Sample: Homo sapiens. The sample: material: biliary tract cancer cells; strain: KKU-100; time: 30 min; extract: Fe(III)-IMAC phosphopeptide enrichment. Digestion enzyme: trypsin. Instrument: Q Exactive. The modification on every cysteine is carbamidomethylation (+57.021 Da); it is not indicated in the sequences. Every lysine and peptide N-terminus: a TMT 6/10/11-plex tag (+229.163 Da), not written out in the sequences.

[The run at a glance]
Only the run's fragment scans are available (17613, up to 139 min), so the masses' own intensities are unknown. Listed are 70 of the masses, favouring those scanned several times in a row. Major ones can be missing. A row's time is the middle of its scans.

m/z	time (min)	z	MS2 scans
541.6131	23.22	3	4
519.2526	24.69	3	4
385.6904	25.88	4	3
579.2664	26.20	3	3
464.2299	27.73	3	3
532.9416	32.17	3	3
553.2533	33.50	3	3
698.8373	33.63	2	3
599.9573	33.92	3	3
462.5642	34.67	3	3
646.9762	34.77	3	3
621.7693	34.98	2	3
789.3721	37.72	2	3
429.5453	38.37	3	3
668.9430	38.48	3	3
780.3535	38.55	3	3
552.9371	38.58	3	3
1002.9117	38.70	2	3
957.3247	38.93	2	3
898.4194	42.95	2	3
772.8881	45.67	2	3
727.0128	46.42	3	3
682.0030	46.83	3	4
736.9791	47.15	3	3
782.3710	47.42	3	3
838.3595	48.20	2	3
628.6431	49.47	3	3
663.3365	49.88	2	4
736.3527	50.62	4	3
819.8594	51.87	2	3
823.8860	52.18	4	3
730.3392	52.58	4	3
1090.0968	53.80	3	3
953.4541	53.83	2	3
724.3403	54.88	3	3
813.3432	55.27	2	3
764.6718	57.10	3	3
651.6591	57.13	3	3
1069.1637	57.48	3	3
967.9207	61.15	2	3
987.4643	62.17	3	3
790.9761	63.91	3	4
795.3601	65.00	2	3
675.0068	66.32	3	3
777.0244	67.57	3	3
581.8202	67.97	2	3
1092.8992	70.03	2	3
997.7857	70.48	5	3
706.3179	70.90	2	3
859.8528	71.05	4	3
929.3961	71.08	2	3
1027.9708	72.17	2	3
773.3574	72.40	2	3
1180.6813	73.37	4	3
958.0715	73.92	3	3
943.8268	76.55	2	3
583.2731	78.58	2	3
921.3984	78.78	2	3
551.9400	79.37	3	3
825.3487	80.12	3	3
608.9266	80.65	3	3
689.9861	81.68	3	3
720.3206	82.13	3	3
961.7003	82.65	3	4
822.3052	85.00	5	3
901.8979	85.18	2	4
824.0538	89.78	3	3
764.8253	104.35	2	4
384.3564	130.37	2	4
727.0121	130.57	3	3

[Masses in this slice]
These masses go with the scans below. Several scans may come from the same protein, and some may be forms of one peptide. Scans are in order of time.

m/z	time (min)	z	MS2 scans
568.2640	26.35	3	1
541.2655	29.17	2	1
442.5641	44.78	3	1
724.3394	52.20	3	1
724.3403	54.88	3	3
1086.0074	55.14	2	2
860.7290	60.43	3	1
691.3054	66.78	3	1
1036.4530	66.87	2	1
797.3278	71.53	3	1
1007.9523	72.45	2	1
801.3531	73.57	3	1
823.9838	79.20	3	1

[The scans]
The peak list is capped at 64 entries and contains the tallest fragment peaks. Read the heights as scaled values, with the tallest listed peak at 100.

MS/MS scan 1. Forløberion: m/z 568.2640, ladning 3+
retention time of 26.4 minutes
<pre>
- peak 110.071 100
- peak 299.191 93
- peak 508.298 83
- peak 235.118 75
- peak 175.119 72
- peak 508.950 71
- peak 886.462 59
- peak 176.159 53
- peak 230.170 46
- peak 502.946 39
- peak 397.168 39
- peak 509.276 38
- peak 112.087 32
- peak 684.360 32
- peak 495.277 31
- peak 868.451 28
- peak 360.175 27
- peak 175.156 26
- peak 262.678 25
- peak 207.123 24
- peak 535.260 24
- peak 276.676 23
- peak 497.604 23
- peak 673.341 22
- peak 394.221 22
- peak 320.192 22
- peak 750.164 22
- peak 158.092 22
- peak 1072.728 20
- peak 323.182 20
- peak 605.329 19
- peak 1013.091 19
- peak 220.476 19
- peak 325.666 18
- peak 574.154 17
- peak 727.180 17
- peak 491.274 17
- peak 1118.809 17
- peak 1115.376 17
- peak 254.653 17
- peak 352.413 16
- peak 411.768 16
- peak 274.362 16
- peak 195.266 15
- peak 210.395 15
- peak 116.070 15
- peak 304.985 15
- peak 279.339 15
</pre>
Matched peaks: 175.119 y1 +R, 508.298 y4 +PHV, 254.653 y4++, 323.182 y5++ +H, 886.462 y8 +PSG, 397.168 b1 +S(ph), 325.666 b3++ +PR, 158.092 y1-NH3, 394.221 y3-NH3, 491.274 y4-NH3, 868.451 y8-H2O, 276.676 b3-H3PO4++, 360.175 b4-H3PO4++, 110.071 immonium H, 112.087 immonium R-NH3, 230.170 whole tag
ID: S(ph)PRS(ph)PSGHPHVR
Estimated confidence: confident

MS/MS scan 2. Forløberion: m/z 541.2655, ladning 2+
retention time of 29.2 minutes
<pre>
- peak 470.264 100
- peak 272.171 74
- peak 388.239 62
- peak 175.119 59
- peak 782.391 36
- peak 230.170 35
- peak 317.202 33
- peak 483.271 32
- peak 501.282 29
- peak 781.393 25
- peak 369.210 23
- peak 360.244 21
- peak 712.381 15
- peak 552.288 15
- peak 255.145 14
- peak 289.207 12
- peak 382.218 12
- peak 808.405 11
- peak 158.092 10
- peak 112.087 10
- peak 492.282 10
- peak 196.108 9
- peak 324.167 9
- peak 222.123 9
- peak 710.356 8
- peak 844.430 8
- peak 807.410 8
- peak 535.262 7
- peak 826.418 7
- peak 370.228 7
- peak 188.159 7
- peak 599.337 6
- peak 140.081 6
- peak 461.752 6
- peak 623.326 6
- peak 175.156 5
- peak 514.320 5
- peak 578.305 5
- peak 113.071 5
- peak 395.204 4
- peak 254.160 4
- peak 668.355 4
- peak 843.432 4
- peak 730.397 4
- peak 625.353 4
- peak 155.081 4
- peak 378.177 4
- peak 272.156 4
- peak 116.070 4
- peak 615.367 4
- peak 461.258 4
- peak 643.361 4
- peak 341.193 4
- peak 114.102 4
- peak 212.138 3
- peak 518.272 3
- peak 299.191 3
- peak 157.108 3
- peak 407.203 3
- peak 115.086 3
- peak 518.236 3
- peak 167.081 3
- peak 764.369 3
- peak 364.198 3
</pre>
Matched peaks: 175.119 y1 +R, 272.171 y2 +P, 317.202 b1 +S, 388.239 b2 +A, 643.361 b5 +PGT, 157.108 y1-H2O, 158.092 y1-NH3, 254.160 y2-H2O, 255.145 y2-NH3, 341.193 y3-H3PO4, 370.228 b2-H2O, 625.353 b5-H2O, 712.381 b6-H3PO4, 289.207 a1, 360.244 a2, 615.367 a5, 492.282 p-H3PO4++, 112.087 immonium R-NH3, 230.170 whole tag
ID: SAPGTS(ph)PR
Estimated confidence: confident

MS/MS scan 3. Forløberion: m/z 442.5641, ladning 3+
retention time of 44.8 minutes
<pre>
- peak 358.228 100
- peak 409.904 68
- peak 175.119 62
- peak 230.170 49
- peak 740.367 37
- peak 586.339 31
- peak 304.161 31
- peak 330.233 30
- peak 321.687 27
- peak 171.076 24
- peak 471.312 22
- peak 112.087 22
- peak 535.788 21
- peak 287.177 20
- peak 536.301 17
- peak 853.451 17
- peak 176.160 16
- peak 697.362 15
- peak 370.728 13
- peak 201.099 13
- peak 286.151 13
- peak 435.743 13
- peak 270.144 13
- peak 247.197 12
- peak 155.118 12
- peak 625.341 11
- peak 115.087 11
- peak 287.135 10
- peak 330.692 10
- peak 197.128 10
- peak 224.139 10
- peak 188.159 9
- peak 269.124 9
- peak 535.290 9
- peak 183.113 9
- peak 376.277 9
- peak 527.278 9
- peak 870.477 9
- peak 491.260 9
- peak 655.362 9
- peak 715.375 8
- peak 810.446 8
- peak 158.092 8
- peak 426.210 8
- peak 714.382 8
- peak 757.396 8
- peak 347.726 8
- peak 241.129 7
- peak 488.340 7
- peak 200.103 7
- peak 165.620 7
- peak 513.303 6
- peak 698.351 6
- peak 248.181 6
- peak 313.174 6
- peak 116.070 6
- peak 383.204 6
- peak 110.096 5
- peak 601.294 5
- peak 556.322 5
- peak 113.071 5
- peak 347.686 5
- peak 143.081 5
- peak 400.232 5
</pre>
Matched peaks: 175.119 y1 +R, 304.161 y2 +E, 287.177 y4++ +LR, 358.228 b1 +Q, 471.312 b2 +L, 586.339 b3 +D, 158.092 y1-NH3, 286.151 y2-H2O, 287.135 y2-NH3, 556.322 y4-NH3, 321.687 y5-H3PO4++, 757.396 y6-H3PO4, 870.477 y7-H3PO4, 435.743 y7-H3PO4++, 655.362 b4-H3PO4, 330.233 a1, 409.904 p-H3PO4+++, 112.087 immonium R-NH3, 230.170 whole tag
ID: QLDS(ph)LRER
Estimated confidence: confident

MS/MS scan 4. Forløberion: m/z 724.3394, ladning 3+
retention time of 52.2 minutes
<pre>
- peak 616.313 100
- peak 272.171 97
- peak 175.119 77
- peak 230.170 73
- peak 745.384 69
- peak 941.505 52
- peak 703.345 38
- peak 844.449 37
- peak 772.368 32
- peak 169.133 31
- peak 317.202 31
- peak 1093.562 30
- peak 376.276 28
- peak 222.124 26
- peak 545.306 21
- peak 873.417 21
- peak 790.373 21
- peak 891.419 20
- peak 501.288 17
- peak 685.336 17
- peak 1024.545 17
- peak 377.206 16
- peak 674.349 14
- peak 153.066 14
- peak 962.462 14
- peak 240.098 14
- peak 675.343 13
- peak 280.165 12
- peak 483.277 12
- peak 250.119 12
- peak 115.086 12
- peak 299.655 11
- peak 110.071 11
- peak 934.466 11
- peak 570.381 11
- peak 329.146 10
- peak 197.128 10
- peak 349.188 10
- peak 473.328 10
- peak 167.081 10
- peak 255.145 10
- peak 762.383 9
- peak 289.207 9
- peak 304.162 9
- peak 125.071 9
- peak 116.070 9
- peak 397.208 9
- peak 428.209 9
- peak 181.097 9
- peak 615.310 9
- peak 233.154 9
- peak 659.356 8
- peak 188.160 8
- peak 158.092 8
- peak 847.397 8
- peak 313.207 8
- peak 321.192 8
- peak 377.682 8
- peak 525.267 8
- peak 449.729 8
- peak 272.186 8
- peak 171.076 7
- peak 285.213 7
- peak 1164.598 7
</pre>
Matched peaks: 175.119 y1 +R, 304.162 y2 +E, 545.306 y4 +QI, 674.349 y5 +E, 745.384 y6 +A, 844.449 y7 +V, 941.505 y8 +P, 317.202 b1 +S, 501.288 b3 +PS, 616.313 b4 +D, 703.345 b5 +S, 790.373 b6 +S, 891.419 b7 +T, 962.462 b8 +A, 158.092 y1-NH3, 1024.545 y9-H3PO4, 483.277 b3-H2O, 685.336 b5-H2O, 772.368 b6-H2O, 873.417 b7-H2O, 289.207 a1, 762.383 a6, 934.466 a8, 169.133 int PV-CO, 197.128 int PV, 329.146 int AEQ, 397.208 int PVAE, 525.267 int PVAEQ, 230.170 whole tag
ID: SPSDSSTAST(ph)PVAEQIER
Estimated confidence: probable
Could also be: SPSDSSTAS(ph)TPVAEQIER (unlikely)
The fragments leave the site open.

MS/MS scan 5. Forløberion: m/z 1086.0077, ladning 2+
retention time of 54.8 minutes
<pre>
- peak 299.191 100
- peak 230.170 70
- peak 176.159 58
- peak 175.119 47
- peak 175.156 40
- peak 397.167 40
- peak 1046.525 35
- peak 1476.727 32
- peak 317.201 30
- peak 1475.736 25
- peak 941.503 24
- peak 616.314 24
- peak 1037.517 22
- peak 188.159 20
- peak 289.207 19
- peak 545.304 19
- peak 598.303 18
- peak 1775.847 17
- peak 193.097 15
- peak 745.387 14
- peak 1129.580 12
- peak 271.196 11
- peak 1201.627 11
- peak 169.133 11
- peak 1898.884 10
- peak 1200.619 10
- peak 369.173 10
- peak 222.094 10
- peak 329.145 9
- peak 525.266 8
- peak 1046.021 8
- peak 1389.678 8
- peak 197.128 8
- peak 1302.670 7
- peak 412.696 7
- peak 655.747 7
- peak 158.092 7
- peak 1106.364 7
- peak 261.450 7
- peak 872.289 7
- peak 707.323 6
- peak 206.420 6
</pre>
Same neutral mass as scan 4, in a different charge state, but 3 min later. A modification may sit on another residue here, which would move the fragments between the two sites. Recurring here: that scan's y1, y4, y6 and y8.
Matched peaks: 175.119 y1 +R, 545.304 y4 +QIE, 745.387 y6 +AE, 941.503 y8 +PV, 1129.580 y10 +ST, 1200.619 y11 +A, 1475.736 y14 +SST, 397.167 b1 +S(ph), 158.092 y1-NH3, 598.303 b4-H3PO4, 369.173 a1, 329.145 int AEQ, 525.266 int PVAEQ, 230.170 whole tag, 1201.627 y11 M+1, 1476.727 y14 M+1
ID: S(ph)PSDSSTASTPVAEQIER
Estimated confidence: likely
Could also be: SPSDS(ph)STASTPVAEQIER (unlikely); SPS(ph)DSSTASTPVAEQIER (unlikely)
The fragments leave the site open.

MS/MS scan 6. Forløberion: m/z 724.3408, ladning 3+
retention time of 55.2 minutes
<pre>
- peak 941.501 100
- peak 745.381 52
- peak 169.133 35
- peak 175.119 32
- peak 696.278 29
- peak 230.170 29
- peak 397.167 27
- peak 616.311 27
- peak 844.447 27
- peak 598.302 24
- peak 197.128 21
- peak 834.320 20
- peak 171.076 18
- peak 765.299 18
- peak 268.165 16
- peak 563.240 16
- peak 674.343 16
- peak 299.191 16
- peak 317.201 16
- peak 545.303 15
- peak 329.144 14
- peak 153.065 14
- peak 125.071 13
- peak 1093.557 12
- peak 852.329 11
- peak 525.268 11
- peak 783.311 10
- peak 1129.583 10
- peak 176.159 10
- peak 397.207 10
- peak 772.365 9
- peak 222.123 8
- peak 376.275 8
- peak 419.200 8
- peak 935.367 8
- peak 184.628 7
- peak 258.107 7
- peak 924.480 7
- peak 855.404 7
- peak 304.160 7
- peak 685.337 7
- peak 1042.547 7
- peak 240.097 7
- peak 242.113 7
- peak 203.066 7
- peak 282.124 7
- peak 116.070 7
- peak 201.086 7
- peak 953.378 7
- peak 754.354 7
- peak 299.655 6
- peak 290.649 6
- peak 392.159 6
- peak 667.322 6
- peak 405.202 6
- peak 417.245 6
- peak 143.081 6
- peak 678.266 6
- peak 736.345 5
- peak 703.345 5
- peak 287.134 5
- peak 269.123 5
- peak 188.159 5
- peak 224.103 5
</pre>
Same precursor as scan 4, but 3 min later. A modification may sit on another residue here, which would move the fragments between the two sites. The peaks in common include scan 4's y1, y2, y4, y5, y6, y7 and y8.
Matched peaks: 175.119 y1 +R, 304.160 y2 +E, 417.245 y3 +I, 545.303 y4 +Q, 674.343 y5 +E, 745.381 y6 +A, 844.447 y7 +V, 941.501 y8 +P, 1042.547 y9 +T, 1129.583 y10 +S, 397.167 b1 +S(ph), 696.278 b4 +PSD, 783.311 b5 +S, 287.134 y2-NH3, 924.480 y8-NH3, 563.240 b3-H2O, 598.302 b4-H3PO4, 678.266 b4-H2O, 685.337 b5-H3PO4, 765.299 b5-H2O, 772.365 b6-H3PO4, 852.329 b6-H2O, 953.378 b7-H2O, 169.133 int PV-CO, 197.128 int PV, 201.086 int AE, 203.066 int SD, 240.097 int EQ-H2O, 258.107 int EQ, 268.165 int PVA, 329.144 int AEQ, 397.207 int PVAE, 525.268 int PVAEQ, 230.170 whole tag
ID: S(ph)PSDSSTASTPVAEQIER
Estimated confidence: probable

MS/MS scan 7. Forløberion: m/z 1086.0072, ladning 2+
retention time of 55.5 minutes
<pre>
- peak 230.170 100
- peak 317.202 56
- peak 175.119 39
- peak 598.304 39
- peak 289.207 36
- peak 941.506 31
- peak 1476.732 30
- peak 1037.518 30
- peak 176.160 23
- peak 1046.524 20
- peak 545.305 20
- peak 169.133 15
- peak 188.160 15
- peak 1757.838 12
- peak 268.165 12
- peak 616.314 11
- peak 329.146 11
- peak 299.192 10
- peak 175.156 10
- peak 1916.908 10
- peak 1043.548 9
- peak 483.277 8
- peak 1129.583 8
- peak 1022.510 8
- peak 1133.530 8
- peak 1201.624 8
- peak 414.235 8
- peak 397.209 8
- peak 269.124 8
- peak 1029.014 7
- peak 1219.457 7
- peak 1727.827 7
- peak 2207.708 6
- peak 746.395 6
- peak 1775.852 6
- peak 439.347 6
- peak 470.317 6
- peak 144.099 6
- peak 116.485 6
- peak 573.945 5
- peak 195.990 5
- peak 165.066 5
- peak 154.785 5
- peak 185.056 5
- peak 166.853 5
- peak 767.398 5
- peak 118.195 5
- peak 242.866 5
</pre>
The same neutral mass as scan 6, in a different charge state and at about the same time. A modification may sit on another residue here, which would move the fragments between the two sites. Shared peaks include that scan's y1, y4, y8 and y10.
Matched peaks: 175.119 y1 +R, 545.305 y4 +QIE, 941.506 y8, 1129.583 y10 +ST, 317.202 b1 +S, 616.314 b4 +PSD, 483.277 b3-H2O, 598.304 b4-H2O, 289.207 a1, 268.165 int PVA, 329.146 int AEQ, 397.209 int PVAE, 230.170 whole tag
ID: SPSDS(ph)STASTPVAEQIER
Estimated confidence: possible
Could also be: SPSDSS(ph)TASTPVAEQIER (unlikely); SPS(ph)DSSTASTPVAEQIER (unlikely); SPSDSST(ph)ASTPVAEQIER (unlikely)
The fragments leave the site open.

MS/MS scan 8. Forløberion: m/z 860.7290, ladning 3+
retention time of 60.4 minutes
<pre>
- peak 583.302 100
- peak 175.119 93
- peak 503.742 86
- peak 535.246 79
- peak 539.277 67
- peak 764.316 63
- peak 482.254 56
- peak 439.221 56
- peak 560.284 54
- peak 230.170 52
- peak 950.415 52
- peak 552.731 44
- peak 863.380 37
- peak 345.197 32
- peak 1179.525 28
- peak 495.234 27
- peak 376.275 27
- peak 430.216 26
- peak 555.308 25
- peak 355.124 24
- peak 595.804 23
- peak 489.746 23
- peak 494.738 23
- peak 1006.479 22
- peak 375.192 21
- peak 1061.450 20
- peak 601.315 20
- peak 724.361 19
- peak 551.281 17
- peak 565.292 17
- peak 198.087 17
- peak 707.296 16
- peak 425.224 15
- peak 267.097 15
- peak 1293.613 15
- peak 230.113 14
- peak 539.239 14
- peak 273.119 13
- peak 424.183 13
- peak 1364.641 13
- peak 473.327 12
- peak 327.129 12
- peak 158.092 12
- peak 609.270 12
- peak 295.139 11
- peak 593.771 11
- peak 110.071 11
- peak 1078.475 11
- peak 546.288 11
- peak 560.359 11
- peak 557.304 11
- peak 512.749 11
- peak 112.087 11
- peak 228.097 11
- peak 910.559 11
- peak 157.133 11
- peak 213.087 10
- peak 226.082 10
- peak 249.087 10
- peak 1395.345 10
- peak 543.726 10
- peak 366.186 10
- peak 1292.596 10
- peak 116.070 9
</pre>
Matched peaks: 175.119 y1 +R, 535.246 y5, 707.296 y7 +GD, 764.316 y8 +G, 863.380 y9 +V, 950.415 y10 +S, 1078.475 y11 +Q, 1179.525 y12 +T, 1292.596 y13 +L, 345.197 b1 +D, 482.254 b2 +H, 583.302 b3 +T, 424.183 b5++ +PS(ph), 552.731 b7++ +QE, 609.270 b8++ +L, 158.092 y1-NH3, 273.119 y2-NH3, 1061.450 y11-NH3, 565.292 b3-H2O, 375.192 b5-H3PO4++, 439.221 b6-H3PO4++, 1006.479 b7-H3PO4, 503.742 b7-H3PO4++, 543.726 b7-H2O++, 560.284 b8-H3PO4++, 595.804 b9-H3PO4++, 555.308 a3, 230.113 int TQ, 110.071 immonium H, 112.087 immonium R-NH3, 230.170 whole tag
ID: DHTPS(ph)QELALTQSVGGDSSADR
Estimated confidence: probable

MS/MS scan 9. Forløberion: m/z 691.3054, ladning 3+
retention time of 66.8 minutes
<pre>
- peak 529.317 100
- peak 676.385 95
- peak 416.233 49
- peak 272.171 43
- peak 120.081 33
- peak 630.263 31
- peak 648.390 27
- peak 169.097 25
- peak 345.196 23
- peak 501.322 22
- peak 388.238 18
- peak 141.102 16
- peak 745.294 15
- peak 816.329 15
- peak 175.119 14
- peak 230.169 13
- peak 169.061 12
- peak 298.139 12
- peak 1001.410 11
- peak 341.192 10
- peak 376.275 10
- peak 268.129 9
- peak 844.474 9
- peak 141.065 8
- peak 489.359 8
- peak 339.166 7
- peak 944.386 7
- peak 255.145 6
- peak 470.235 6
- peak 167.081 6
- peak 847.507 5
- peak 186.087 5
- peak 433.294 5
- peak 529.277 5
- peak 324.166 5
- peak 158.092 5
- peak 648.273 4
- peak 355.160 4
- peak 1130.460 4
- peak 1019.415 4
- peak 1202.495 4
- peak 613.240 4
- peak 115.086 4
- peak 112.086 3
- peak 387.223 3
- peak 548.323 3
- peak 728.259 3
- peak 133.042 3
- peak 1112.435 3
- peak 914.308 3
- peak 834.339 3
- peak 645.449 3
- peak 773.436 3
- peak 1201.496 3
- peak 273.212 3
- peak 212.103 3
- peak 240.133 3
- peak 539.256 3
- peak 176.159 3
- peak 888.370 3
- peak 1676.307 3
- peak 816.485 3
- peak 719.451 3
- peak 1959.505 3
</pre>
Matched peaks: 175.119 y1 +R, 272.171 y2 +P, 914.308 y7, 345.196 b1 +D, 416.233 b2 +A, 529.317 b3 +L, 676.385 b4 +F, 773.436 b5 +P, 844.474 b6 +A, 158.092 y1-NH3, 255.145 y2-NH3, 341.192 y3-H3PO4, 470.235 y4-H3PO4, 630.263 y5-H3PO4, 745.294 y6-H3PO4, 816.329 y7-H3PO4, 944.386 y9-H3PO4, 1001.410 y10-H3PO4, 1130.460 y11-H3PO4, 1201.496 y12-H3PO4, 388.238 a2, 501.322 a3, 648.390 a4, 141.102 int PA-CO, 169.097 int PA, 186.087 int GGA, 298.139 int PAE, 355.160 int PAEG, 112.086 immonium R-NH3, 120.081 immonium F, 133.042 immonium C(cam), 230.169 whole tag, 1202.495 y12-H3PO4 M+1
ID: DALFPAEGGAADCES(ph)PR
Estimated confidence: confident

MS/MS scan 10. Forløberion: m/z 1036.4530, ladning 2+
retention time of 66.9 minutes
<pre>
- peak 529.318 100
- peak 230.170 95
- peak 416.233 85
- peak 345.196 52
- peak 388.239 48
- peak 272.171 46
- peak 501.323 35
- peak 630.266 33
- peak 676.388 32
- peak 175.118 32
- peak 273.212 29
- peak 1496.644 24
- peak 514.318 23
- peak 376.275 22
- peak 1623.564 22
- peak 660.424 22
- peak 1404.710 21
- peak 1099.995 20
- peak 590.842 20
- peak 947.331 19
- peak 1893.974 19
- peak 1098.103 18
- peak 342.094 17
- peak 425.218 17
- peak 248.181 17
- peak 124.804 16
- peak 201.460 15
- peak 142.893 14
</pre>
Same neutral mass as scan 9, in a different charge state and at about the same time. Recurring here: scan 9's b1, b2, b3, b4, y1 and y2.
Matched peaks: 175.118 y1 +R, 272.171 y2 +P, 345.196 b1 +D, 416.233 b2 +A, 529.318 b3 +L, 676.388 b4 +F, 630.266 y5-H3PO4, 388.239 a2, 501.323 a3, 230.170 whole tag
ID: DALFPAEGGAADCES(ph)PR
Estimated confidence: probable

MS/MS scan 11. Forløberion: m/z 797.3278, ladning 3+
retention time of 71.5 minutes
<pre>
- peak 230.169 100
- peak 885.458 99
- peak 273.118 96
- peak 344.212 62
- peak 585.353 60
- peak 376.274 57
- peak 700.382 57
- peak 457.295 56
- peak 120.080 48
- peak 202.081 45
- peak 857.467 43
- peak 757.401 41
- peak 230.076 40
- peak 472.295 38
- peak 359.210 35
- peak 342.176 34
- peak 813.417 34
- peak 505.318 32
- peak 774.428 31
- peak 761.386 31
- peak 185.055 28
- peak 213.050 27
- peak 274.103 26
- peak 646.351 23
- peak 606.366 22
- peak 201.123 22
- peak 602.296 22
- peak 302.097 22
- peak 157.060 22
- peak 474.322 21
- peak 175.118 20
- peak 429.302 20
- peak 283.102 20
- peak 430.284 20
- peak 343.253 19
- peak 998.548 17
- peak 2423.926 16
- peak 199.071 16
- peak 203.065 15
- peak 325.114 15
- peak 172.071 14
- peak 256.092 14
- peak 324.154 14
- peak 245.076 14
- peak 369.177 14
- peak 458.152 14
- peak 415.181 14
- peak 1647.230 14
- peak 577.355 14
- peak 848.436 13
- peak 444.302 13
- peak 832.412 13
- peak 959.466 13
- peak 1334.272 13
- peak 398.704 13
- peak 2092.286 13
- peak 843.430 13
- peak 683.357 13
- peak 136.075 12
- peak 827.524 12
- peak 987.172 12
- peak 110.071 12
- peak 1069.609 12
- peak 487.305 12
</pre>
Matched peaks: 175.118 y1 +R, 359.210 y3 +PS, 472.295 y4 +L, 646.351 y6 +SS, 761.386 y7 +D, 832.412 y8 +A, 343.253 b1 +L, 430.284 b2 +S, 577.355 b3 +F, 342.176 y3-NH3, 848.436 b6-H3PO4, 120.080 immonium F, 230.169 whole tag
ID: LSFS(ph)DSES(ph)DNSADSSLPSR
Estimated confidence: unlikely
Could also be: LSFS(ph)DSESDNS(ph)ADSSLPSR (unlikely); LSFSDS(ph)ESDNS(ph)ADSSLPSR (unlikely); LSFSDS(ph)ES(ph)DNSADSSLPSR (unlikely)
The fragments leave the site open.

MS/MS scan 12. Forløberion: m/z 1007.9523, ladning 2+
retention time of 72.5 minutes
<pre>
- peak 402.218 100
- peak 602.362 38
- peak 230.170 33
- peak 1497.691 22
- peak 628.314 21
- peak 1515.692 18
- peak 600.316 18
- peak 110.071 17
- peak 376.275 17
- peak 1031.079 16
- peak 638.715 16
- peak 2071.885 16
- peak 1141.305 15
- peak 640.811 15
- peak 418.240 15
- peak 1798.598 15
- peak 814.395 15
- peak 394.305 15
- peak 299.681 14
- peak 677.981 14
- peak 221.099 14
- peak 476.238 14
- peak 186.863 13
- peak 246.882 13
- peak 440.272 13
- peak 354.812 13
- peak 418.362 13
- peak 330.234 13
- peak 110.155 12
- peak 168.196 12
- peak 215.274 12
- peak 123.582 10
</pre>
Matched peaks: 418.240 y4, 602.362 y6 +AL, 402.218 b2 +GD, 628.314 b4 +PE, 814.395 b5 +W, 1515.692 y14-H3PO4, 600.316 a4, 230.170 whole tag
ID: GDPEWSS(ph)ETDALVGSR
Estimated confidence: possible
Could also be: GDPEWS(ph)SETDALVGSR (unlikely); GDPEWSSET(ph)DALVGSR (unlikely)
The fragments leave the site open.

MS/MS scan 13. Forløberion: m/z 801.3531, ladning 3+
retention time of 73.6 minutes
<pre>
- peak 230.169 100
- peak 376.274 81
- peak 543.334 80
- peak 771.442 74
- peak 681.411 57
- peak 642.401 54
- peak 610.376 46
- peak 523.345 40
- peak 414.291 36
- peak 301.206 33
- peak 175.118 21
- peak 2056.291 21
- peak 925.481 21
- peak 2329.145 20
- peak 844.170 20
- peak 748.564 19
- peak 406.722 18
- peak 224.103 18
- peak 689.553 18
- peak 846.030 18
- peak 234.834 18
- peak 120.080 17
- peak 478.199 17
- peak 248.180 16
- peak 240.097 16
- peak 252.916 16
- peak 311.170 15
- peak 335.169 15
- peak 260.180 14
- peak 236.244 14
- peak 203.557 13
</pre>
Matched peaks: 376.274 y1 +K, 523.345 y2 +F, 610.376 y3 +S, 681.411 y4 +A, 925.481 y6 +DE, 301.206 b1 +A, 414.291 b2 +L, 543.334 b3 +E, 642.401 b4 +V, 771.442 b5 +E, 120.080 immonium F, 230.169 whole tag
ID: ALEVEES(ph)NS(ph)EDEASFK
Estimated confidence: confident

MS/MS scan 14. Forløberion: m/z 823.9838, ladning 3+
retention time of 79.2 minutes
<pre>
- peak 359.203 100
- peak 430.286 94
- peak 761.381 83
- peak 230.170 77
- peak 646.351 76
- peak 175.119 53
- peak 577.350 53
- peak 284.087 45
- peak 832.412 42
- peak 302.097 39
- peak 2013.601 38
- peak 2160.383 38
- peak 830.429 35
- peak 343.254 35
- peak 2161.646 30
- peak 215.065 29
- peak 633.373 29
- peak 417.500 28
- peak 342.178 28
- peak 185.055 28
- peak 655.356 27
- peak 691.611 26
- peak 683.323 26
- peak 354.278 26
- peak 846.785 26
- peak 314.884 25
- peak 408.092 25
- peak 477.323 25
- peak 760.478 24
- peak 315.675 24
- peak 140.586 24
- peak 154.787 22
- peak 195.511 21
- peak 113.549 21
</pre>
Matched peaks: 175.119 y1 +R, 359.203 y3 +PS, 646.351 y6 +SSL, 761.381 y7 +D, 832.412 y8 +A, 343.254 b1 +L, 430.286 b2 +S, 577.350 b3 +F, 342.178 y3-NH3, 230.170 whole tag
ID: LSFS(ph)DSES(ph)DNS(ph)ADSSLPSR
Estimated confidence: unlikely
Could also be: LSFSDS(ph)ES(ph)DNS(ph)ADSSLPSR (unlikely); LSFS(ph)DS(ph)ES(ph)DNSADSSLPSR (unlikely); LSFS(ph)DS(ph)ESDNS(ph)ADSSLPSR (unlikely)
The fragments leave the site open.

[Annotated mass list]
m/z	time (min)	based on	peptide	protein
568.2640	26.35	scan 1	S(ph)PRS(ph)PSGHPHVR	PALLD
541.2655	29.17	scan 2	SAPGTS(ph)PR	MLLT1
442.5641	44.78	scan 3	QLDS(ph)LRER	METTL3
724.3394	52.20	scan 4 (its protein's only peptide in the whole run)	SPSDSSTAST(ph)PVAEQIER (site uncertain)	DBN1 (rests on one peptide)
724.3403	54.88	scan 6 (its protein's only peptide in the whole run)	S(ph)PSDSSTASTPVAEQIER	DBN1 (rests on one peptide)
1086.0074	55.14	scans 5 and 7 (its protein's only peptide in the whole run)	S(ph)PSDSSTASTPVAEQIER (site uncertain)	DBN1 (rests on one peptide)
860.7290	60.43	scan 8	DHTPS(ph)QELALTQSVGGDSSADR	METTL3
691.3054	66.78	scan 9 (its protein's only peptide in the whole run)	DALFPAEGGAADCES(ph)PR	WHAMM (rests on one peptide)
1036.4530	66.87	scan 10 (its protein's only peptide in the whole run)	DALFPAEGGAADCES(ph)PR	WHAMM (rests on one peptide)
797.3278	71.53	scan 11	LSFS(ph)DSES(ph)DNSADSSLPSR (site uncertain)	MLLT1
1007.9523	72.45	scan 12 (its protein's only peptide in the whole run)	GDPEWSS(ph)ETDALVGSR (site uncertain)	TMEM179B (rests on one peptide)
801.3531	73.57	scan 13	ALEVEES(ph)NS(ph)EDEASFK	MLLT1
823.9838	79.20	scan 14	LSFS(ph)DSES(ph)DNS(ph)ADSSLPSR (site uncertain)	MLLT1

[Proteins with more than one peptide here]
- Scans 2, 11, 13 and 14: 3 peptides of Protein ENL (MLLT1, Q03111). These scans cover residues 310-317, 353-368 and 437-455 of its 559 residues.
- Scans 3 and 8: 2 peptides of N(6)-adenosine-methyltransferase catalytic subunit METTL3 (METTL3, Q86U44). These scans cover residues 14-21 and 346-367 of its 580 residues.